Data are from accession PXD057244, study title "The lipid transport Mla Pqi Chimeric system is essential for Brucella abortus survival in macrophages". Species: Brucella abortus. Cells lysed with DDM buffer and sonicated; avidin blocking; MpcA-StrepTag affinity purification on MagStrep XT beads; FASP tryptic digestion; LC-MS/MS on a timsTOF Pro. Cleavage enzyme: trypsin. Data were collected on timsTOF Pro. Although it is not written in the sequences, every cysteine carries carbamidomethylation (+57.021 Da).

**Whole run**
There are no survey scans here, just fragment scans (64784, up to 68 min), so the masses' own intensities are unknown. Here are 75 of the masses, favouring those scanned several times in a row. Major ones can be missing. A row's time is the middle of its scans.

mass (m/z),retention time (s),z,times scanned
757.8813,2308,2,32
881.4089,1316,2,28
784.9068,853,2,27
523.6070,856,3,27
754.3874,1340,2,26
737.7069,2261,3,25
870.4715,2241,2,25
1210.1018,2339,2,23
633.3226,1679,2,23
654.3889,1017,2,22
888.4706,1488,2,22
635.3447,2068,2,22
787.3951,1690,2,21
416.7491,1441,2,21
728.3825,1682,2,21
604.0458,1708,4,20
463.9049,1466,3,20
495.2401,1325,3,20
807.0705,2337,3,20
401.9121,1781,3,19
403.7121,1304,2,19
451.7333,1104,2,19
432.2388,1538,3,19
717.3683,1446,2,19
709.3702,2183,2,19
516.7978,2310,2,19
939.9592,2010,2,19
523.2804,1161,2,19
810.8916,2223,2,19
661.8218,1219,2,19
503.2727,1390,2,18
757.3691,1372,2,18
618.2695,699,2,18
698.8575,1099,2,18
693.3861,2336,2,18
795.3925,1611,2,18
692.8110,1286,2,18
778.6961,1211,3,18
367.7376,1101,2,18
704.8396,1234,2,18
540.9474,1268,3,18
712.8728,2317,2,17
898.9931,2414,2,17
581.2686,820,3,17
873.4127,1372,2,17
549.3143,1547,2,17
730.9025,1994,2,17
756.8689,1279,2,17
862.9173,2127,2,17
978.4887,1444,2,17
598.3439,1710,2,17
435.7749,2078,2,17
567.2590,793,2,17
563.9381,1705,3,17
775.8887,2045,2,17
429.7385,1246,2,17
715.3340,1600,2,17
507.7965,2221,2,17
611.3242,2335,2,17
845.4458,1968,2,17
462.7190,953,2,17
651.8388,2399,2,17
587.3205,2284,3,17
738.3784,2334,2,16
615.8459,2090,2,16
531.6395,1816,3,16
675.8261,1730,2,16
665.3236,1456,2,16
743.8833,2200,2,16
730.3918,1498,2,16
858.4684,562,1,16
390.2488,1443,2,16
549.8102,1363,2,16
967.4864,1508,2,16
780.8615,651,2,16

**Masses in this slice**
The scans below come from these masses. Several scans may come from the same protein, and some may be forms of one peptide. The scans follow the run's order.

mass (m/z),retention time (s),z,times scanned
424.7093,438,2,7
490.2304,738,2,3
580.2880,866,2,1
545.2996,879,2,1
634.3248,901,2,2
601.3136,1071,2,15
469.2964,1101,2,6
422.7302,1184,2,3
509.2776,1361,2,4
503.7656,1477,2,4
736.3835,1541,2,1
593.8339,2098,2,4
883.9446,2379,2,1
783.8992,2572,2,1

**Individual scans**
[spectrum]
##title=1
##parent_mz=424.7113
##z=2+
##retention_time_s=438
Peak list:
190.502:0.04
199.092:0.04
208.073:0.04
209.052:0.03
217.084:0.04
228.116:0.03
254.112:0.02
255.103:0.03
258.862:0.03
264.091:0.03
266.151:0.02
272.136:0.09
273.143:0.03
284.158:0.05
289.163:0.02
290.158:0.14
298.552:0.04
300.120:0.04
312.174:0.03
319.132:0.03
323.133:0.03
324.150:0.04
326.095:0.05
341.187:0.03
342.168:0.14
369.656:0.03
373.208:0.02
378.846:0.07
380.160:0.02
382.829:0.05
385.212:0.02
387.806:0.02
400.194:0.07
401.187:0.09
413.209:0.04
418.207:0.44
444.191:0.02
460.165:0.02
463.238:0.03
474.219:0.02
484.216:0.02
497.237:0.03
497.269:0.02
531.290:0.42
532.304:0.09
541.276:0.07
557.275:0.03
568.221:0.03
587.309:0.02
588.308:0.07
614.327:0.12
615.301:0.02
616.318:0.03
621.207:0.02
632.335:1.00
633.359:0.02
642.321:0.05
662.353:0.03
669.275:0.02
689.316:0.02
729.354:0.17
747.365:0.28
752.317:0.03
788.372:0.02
Marked peaks: 289.163 y2 +NR; 418.207 y3 +E; 531.290 y4 +I; 266.151 y4++; 632.335 y5 +T; 747.365 y6 +D; 217.084 b2 +TD; 272.136 y2-NH3; 400.194 y3-H2O; 614.327 y5-H2O; 729.354 y6-H2O; 300.120 b3-H2O; 413.209 b4-H2O
Plausible peptides: {"TDTIENR": "firm, 99%"}
Source protein: Endoribonuclease L-PSP/chorismate mutase-like domain-containing protein (BruAb1_1171, Q57CX4)

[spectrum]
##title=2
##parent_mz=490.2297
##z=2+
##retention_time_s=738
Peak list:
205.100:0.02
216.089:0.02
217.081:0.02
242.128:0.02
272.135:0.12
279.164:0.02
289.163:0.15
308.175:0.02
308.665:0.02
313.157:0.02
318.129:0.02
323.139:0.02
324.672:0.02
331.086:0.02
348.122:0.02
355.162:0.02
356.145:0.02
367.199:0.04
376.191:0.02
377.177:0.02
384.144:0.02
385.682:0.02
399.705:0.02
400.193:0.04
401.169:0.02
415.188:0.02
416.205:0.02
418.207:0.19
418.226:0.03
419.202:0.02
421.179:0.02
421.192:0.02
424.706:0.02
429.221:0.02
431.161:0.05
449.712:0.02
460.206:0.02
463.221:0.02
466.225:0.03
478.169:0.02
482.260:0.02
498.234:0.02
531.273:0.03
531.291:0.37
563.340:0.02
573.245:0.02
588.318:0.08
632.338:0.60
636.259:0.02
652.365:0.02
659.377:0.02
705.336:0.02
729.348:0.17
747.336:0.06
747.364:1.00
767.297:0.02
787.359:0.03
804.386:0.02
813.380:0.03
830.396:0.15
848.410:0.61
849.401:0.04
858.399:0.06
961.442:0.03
Compared with scan 1, this peptide measures about 131.04 Da heavier. Shared peaks include scan 1's y2, y3, y4, y5 and y6. Moved by the same mass: scan 1's b2 to 348.122 (b3 here).
Marked peaks: 289.163 y2 +NR; 418.207 y3 +E; 531.291 y4 +I; 632.338 y5 +T; 747.364 y6 +D; 848.410 y7 +T; 424.706 y7++; 348.122 b3 +MTD; 272.135 y2-NH3; 400.193 y3-H2O; 729.348 y6-H2O; 830.396 y7-H2O; 431.161 b4-H2O; 205.100 a2; 217.081 internal TD; 318.129 internal TDT
Plausible peptides: {"MTDTIENR": "firm, 99%"}
Source protein: Endoribonuclease L-PSP/chorismate mutase-like domain-containing protein (BruAb1_1171, Q57CX4)

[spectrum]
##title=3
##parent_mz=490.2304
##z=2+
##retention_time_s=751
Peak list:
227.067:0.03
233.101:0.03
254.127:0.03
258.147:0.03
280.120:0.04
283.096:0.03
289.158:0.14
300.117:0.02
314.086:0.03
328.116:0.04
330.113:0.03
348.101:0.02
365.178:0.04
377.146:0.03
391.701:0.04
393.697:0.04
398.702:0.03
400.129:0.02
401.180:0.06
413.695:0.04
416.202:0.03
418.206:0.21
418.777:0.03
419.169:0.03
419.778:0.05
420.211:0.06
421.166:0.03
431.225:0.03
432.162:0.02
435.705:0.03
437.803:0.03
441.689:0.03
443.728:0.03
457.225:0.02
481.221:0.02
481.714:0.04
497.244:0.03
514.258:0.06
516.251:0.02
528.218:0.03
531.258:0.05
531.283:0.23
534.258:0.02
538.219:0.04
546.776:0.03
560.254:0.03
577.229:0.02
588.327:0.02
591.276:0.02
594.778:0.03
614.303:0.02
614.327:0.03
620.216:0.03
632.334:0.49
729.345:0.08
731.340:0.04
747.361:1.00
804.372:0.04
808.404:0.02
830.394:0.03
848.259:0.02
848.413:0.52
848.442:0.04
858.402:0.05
The same precursor as scan 2 and at about the same time. The peaks in common include that scan's y2, y3, y4, y5, y6 and y7.
Marked peaks: 289.158 y2 +NR; 418.206 y3 +E; 531.283 y4 +I; 632.334 y5 +T; 747.361 y6 +D; 848.413 y7 +T; 401.180 y3-NH3; 514.258 y4-NH3; 614.327 y5-H2O; 729.345 y6-H2O; 365.178 y6-H2O++; 830.394 y7-H2O; 416.202 y7-NH3++; 330.113 b3-H2O; 481.221 precursor-H2O++; 481.714 precursor-NH3++
Plausible peptides: {"MTDTIENR": "firm, 99%"}
Source protein: Endoribonuclease L-PSP/chorismate mutase-like domain-containing protein (BruAb1_1171, Q57CX4)

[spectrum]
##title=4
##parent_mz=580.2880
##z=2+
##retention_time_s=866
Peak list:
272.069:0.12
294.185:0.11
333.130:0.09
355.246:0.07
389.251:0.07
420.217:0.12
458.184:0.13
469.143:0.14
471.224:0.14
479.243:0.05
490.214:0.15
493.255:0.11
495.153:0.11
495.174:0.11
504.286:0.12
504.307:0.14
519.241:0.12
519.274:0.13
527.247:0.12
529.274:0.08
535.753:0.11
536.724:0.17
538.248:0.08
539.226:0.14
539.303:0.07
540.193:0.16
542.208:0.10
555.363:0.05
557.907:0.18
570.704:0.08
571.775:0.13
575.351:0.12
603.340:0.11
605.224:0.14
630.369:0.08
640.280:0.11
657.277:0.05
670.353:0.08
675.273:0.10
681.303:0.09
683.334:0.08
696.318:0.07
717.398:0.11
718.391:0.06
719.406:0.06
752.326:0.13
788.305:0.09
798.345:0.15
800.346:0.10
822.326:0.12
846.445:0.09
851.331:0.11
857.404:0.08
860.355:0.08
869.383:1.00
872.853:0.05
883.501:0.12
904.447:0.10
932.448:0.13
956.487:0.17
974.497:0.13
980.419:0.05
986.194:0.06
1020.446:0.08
Marked peaks: 389.251 y3 +ITR; 504.286 y4 +D; 603.340 y5 +V; 717.398 y6 +N; 846.445 y7 +E; 974.497 y8 +Q; 956.487 y8-H2O; 479.243 y8-NH3++; 539.226 b5-H2O; 571.775 precursor-NH3++
Plausible peptides: {"ANQENVDITR": "good, 90%"}
Source protein: Capsule polysaccharide export protein, hypothetical (BruAb1_0798, Q57DW8)

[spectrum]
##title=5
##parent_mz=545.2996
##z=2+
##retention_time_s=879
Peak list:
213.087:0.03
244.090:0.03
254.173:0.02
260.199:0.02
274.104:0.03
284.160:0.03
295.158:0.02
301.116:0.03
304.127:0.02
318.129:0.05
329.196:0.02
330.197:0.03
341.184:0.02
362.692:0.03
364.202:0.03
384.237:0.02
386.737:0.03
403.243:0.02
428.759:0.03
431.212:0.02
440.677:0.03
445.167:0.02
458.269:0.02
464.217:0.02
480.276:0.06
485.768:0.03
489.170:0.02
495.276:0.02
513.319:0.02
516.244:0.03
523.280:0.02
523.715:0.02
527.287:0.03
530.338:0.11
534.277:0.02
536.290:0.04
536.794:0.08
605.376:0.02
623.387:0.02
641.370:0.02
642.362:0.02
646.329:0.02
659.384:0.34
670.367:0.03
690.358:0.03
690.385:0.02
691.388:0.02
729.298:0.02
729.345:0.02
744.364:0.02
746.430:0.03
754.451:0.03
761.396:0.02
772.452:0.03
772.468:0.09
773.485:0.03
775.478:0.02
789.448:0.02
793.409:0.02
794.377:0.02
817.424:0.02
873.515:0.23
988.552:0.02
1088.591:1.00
Against scan 1, this peptide measures about 241.18 Da heavier. Moved by the same mass, divided by the ion's charge: scan 1's y2 to 530.338 (y4 here), y3 to 659.384 (y5 here), y4 to 772.468 (y6 here), y4++ to 386.737 (y6++ here), y5 to 873.515 (y7 here).
Marked peaks: 260.199 y2 +LK; 530.338 y4 +NR; 659.384 y5 +E; 330.197 y5++; 772.468 y6 +I; 386.737 y6++; 873.515 y7 +T; 988.552 y8 +D; 318.129 b3 +TDT; 431.212 b4 +I; 513.319 y4-NH3; 641.370 y5-H2O; 642.362 y5-NH3; 754.451 y6-H2O; 485.768 y8-H2O++; 536.290 precursor-H2O++; 536.794 precursor-NH3++; 384.237 internal NRL
Plausible peptides: {"TDTIENRLK": "firm, 99%"}
Source protein: Endoribonuclease L-PSP/chorismate mutase-like domain-containing protein (BruAb1_1171, Q57CX4)

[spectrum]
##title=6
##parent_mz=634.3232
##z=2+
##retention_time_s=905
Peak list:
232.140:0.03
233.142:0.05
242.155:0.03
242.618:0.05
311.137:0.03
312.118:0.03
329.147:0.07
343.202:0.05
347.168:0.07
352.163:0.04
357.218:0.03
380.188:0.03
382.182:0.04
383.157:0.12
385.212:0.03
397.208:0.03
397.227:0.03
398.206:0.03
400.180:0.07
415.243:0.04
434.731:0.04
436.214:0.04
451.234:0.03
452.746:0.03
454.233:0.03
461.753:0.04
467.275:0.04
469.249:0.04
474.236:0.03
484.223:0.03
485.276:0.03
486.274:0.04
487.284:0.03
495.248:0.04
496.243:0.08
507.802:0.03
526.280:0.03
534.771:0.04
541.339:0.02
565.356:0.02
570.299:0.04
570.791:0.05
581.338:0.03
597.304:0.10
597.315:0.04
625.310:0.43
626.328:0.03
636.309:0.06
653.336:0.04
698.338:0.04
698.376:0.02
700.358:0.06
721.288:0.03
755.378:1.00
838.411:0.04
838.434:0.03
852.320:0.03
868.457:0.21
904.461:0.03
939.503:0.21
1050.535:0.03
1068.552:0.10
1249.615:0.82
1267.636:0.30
Marked peaks: 232.140 y2 +GR; 347.168 y3 +D; 484.223 y4 +H; 597.315 y5 +L; 755.378 y7 +GT; 868.457 y8 +I; 434.731 y8++; 939.503 y9 +A; 1068.552 y10 +E; 534.771 y10++; 329.147 b3 +QAE; 400.180 b4 +A; 570.299 b6 +IG; 1050.535 y10-H2O; 311.137 b3-H2O; 312.118 b3-NH3; 383.157 b4-NH3; 495.248 b5-H2O; 496.243 b5-NH3; 653.336 b7-H2O; 904.461 b9-NH3; 625.310 precursor-H2O++; 1267.636 precursor
Plausible peptides: {"QAEAIGTLHDGR": "firm, 99%"}
Source protein: 2-oxoisovalerate dehydrogenase subunit alpha (BruAb2_0700, Q577S7)

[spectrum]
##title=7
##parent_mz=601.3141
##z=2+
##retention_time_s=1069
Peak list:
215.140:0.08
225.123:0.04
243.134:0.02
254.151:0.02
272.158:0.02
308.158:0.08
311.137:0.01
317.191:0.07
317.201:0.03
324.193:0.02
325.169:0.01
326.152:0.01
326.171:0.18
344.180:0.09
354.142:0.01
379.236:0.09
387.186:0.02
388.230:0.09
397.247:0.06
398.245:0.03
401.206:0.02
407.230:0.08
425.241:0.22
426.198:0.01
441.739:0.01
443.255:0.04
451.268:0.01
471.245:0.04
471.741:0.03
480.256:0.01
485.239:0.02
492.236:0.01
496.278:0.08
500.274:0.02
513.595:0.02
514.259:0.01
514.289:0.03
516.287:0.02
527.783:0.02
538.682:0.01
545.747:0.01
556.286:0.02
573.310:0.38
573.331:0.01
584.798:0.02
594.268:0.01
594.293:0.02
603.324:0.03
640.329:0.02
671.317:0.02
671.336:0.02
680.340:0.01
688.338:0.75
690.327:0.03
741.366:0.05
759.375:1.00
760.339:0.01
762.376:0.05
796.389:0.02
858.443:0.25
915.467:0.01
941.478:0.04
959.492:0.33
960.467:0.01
Marked peaks: 317.191 y3 +AAR; 388.230 y4 +A; 516.287 y5 +Q; 573.310 y6 +G; 688.338 y7 +D; 759.375 y8 +A; 858.443 y9 +V; 959.492 y10 +T; 243.134 b2 +EL; 344.180 b3 +T; 514.289 b5 +VA; 556.286 y6-NH3; 671.317 y7-NH3; 741.366 y8-H2O; 941.478 y10-H2O; 471.245 y10-H2O++; 527.783 y11-H2O++; 225.123 b2-H2O; 326.171 b3-H2O; 425.241 b4-H2O; 496.278 b5-H2O; 796.389 b8-H2O; 215.140 a2; 254.151 internal TVA-H2O; 272.158 internal TVA; 387.186 internal TVAD
Plausible peptides: {"ELTVADGQAAAR": "firm, 99%"}
Source protein: Endoribonuclease L-PSP/chorismate mutase-like domain-containing protein (BruAb1_1171, Q57CX4)

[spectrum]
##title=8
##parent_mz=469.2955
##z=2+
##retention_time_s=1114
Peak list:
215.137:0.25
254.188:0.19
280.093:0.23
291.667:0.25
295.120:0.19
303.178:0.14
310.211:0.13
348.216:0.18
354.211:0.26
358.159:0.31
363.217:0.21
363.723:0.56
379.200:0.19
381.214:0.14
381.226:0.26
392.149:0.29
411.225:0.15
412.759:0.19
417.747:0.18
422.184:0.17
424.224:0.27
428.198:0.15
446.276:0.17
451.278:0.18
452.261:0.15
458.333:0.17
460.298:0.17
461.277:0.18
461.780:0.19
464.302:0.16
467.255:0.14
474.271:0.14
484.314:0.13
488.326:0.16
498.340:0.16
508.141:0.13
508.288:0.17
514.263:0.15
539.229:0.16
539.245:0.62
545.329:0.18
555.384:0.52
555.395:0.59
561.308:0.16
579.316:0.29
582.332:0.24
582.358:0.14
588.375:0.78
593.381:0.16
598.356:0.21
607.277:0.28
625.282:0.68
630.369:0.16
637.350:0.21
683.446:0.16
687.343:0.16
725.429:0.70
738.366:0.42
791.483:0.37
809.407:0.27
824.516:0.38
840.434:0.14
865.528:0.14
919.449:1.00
Marked peaks: 588.375 y6; 725.429 y7 +H; 363.217 y7++; 412.759 y8++ +V; 508.288 b5; 791.483 b8 +LIG; 354.211 y7-H2O++; 460.298 precursor-H2O++
Plausible peptides: {"LVHTGLIGK": "firm, 98%"}
Source protein: Endoribonuclease L-PSP/chorismate mutase-like domain-containing protein (BruAb1_1171, Q57CX4)
Probably co-isolated: QAIEDFSK, charge 2, m/z 469.24; its peaks: 381.214 y3; 625.282 y5; 738.366 y6; 809.407 y7

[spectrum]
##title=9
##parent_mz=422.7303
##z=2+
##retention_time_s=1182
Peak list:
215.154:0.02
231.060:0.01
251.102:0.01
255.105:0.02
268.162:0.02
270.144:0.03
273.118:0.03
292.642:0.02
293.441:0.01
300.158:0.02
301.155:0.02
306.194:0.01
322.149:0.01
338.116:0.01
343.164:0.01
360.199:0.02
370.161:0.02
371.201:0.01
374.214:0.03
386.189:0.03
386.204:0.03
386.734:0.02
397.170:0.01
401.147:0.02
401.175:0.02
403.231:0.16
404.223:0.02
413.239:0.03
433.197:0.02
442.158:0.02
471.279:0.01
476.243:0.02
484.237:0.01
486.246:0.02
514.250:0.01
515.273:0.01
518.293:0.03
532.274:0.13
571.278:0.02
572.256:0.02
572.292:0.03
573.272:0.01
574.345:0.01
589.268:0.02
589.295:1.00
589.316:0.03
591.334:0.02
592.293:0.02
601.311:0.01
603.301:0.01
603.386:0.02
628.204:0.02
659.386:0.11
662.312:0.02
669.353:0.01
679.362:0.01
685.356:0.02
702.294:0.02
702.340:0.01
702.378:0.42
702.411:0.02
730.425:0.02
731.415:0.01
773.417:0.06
Marked peaks: 403.231 y3 +LDR; 532.274 y4 +E; 589.295 y5 +G; 702.378 y6 +L; 773.417 y7 +A; 273.118 y2-NH3; 386.204 y3-NH3; 685.356 y6-NH3; 300.158 internal LGE; 413.239 internal LGEL
Plausible peptides: {"AALGELDR": "firm, 99%"}
Source protein: Endoribonuclease L-PSP/chorismate mutase-like domain-containing protein (BruAb1_1171, Q57CX4)

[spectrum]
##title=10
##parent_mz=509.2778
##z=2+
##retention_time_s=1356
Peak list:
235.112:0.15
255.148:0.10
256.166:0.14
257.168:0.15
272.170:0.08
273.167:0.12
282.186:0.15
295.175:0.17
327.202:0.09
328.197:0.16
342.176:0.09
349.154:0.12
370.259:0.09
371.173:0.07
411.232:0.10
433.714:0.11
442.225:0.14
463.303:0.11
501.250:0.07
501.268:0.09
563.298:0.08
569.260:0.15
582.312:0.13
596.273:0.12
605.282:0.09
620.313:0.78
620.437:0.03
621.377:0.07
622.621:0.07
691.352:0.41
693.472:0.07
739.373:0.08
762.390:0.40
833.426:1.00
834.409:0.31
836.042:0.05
Marked peaks: 272.170 y2 +PR; 563.298 y5 +GFS; 620.313 y6 +G; 691.352 y7 +A; 762.390 y8 +A; 833.426 y9 +A; 256.166 b3 +AIA; 327.202 b4 +A; 255.148 y2-NH3; 342.176 y3-NH3; 349.154 internal GGFS
Plausible peptides: {"AIAAAGGFSPR": "firm, 99%"}
Source protein: Capsule polysaccharide export protein, hypothetical (BruAb1_0798, Q57DW8)

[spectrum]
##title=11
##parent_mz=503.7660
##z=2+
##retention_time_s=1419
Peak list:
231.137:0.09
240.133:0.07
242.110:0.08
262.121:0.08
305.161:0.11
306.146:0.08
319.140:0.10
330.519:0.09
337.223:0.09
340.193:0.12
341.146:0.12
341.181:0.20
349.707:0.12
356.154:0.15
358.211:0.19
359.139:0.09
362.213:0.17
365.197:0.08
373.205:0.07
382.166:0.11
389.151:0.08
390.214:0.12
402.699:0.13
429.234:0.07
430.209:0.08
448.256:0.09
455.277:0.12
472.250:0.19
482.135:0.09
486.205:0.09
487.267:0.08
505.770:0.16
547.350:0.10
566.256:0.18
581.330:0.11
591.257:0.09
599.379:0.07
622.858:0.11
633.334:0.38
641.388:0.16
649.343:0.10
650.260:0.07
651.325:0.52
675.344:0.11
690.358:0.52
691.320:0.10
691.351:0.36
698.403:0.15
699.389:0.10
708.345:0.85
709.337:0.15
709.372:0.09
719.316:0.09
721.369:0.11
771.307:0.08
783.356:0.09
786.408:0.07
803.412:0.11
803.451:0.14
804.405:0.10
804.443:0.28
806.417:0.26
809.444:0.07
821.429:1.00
Marked peaks: no ion series assigned
Plausible peptides: unidentified

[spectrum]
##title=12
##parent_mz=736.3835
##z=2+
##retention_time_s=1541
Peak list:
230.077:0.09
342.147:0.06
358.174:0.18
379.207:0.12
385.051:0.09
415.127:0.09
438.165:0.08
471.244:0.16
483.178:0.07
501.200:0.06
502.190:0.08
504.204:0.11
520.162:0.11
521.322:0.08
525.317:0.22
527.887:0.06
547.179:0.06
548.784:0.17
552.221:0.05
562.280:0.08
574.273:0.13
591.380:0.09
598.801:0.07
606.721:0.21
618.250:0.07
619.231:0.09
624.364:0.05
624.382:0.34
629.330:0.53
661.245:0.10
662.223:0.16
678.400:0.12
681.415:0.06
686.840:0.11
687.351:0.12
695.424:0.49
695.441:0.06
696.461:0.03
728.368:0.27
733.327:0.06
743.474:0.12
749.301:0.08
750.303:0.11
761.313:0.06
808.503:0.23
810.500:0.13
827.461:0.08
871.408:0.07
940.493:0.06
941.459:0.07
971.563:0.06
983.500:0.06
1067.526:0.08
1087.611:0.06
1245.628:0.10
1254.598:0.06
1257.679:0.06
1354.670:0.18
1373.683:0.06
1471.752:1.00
Marked peaks: 525.317 y5; 624.382 y6 +V; 695.424 y7 +A; 808.503 y8 +L; 971.563 y9 +Y; 1257.679 y12 +GND; 629.330 y12++; 686.840 y13++ +D; 501.200 b5; 1254.598 b12; 678.400 y7-NH3; 1354.670 y13-H2O; 483.178 b5-H2O; 1471.752 precursor; 379.207 internal AVHA
Plausible peptides: {"VDGNDYLAVHAVAK": "firm, 99%"}
Source protein: 2-oxoisovalerate dehydrogenase subunit alpha (BruAb2_0700, Q577S7)

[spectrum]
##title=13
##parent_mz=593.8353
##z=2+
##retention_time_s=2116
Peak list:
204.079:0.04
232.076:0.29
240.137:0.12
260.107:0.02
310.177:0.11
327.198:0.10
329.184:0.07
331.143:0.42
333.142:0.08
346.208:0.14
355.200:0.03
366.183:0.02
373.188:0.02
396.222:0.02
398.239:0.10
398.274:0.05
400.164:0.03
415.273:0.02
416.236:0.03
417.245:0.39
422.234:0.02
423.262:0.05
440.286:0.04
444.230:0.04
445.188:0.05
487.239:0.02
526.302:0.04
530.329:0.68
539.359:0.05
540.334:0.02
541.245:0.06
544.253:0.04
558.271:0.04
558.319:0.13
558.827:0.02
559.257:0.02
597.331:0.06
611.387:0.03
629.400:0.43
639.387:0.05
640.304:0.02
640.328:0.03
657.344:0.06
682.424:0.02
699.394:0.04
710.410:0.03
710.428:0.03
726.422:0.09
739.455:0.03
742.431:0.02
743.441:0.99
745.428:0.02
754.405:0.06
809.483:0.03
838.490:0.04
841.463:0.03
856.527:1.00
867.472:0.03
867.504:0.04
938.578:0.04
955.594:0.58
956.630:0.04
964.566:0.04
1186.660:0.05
Marked peaks: 346.208 y3 +QAK; 417.245 y4 +A; 530.329 y5 +L; 629.400 y6 +V; 743.441 y7 +N; 856.527 y8 +I; 955.594 y9 +V; 558.319 y10++ +C; 232.076 b2 +AC; 331.143 b3 +V; 444.230 b4 +I; 558.271 b5 +N; 657.344 b6 +V; 841.463 b8 +LA; 329.184 y3-NH3; 726.422 y7-NH3; 938.578 y9-NH3; 541.245 b5-NH3; 640.304 b6-NH3; 204.079 a2; 416.236 a4; 1186.660 precursor; 260.107 internal CV; 373.188 internal CVI; 398.239 internal NVLA; 440.286 internal INVL
Plausible peptides: {"ACVINVLAQAK": "firm, 99%"}
Source protein: Endoribonuclease L-PSP/chorismate mutase-like domain-containing protein (BruAb1_1171, Q57CX4)

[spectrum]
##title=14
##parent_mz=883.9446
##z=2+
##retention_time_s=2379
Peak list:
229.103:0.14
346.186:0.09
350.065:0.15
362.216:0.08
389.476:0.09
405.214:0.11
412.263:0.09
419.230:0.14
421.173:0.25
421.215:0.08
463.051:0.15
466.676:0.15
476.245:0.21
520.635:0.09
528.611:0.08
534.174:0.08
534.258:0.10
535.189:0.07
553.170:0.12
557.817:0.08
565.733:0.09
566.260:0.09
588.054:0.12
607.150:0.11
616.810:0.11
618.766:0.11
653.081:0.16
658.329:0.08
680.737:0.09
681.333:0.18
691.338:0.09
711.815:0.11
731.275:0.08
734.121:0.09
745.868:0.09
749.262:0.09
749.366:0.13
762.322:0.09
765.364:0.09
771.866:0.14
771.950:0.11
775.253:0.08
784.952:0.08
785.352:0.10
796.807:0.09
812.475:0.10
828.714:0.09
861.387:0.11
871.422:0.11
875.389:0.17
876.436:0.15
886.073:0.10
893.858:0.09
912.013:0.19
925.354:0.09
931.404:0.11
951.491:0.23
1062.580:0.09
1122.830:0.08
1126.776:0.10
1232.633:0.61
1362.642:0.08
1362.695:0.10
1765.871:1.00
Marked peaks: no ion series assigned
Plausible peptides: unassigned

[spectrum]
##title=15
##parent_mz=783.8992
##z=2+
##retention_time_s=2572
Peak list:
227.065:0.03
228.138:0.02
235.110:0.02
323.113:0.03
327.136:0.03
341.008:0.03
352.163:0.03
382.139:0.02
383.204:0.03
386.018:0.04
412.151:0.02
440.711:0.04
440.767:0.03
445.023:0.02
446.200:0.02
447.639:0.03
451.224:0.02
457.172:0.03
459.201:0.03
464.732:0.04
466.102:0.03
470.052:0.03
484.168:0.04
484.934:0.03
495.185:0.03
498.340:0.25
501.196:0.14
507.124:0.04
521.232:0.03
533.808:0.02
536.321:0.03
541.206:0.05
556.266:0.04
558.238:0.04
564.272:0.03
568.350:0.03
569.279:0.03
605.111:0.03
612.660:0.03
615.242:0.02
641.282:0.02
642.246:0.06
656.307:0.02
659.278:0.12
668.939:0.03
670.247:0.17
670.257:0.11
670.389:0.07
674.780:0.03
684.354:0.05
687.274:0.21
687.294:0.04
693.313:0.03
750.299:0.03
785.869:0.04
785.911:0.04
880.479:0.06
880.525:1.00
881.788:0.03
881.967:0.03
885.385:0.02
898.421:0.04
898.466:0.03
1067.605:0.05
Marked peaks: 498.340 y4; 670.389 y6 +GD; 880.525 y8 +PL; 440.767 y8++; 533.808 y9++ +W; 501.196 b5; 687.274 b6 +W; 412.151 b4-H2O; 484.168 b5-NH3; 670.247 b6-NH3; 659.278 a6
Plausible peptides: {"AENDAWPLGDPILR": "good, 90%"}
Source protein: 2-oxoisovalerate dehydrogenase subunit alpha (BruAb2_0700, Q577S7)

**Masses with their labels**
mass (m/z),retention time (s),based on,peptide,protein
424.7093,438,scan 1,TDTIENR,Endoribonuclease L-PSP/chorismate mutase-like domain-containing protein (Q57CX4)
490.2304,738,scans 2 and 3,MTDTIENR,Endoribonuclease L-PSP/chorismate mutase-like domain-containing protein (Q57CX4)
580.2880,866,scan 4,ANQENVDITR,"Capsule polysaccharide export protein, hypothetical (Q57DW8)"
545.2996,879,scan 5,TDTIENRLK,Endoribonuclease L-PSP/chorismate mutase-like domain-containing protein (Q57CX4)
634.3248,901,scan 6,QAEAIGTLHDGR,2-oxoisovalerate dehydrogenase subunit alpha (Q577S7)
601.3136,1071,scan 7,ELTVADGQAAAR,Endoribonuclease L-PSP/chorismate mutase-like domain-containing protein (Q57CX4)
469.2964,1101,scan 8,LVHTGLIGK,Endoribonuclease L-PSP/chorismate mutase-like domain-containing protein (Q57CX4)
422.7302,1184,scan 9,AALGELDR,Endoribonuclease L-PSP/chorismate mutase-like domain-containing protein (Q57CX4)
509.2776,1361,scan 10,AIAAAGGFSPR,"Capsule polysaccharide export protein, hypothetical (Q57DW8)"
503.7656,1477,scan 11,not assigned,-
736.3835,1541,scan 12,VDGNDYLAVHAVAK,2-oxoisovalerate dehydrogenase subunit alpha (Q577S7)
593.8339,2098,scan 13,ACVINVLAQAK,Endoribonuclease L-PSP/chorismate mutase-like domain-containing protein (Q57CX4)
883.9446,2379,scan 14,not assigned,-
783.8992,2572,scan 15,AENDAWPLGDPILR,2-oxoisovalerate dehydrogenase subunit alpha (Q577S7)

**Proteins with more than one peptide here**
- Scans 1, 2, 3, 5, 7, 8, 9 and 13: 7 peptides of Endoribonuclease L-PSP/chorismate mutase-like domain-containing protein (BruAb1_1171, Q57CX4). These scans cover residues 1-10 and 49-88 of its 154 residues.
- Scans 4 and 10: 2 peptides of Capsule polysaccharide export protein, hypothetical (BruAb1_0798, Q57DW8). These scans cover residues 145-165 of its 195 residues.
- Scans 6, 12 and 15: 3 peptides of 2-oxoisovalerate dehydrogenase subunit alpha (BruAb2_0700, Q577S7). These scans cover residues 274-287, 325-338 and 356-367 of its 395 residues.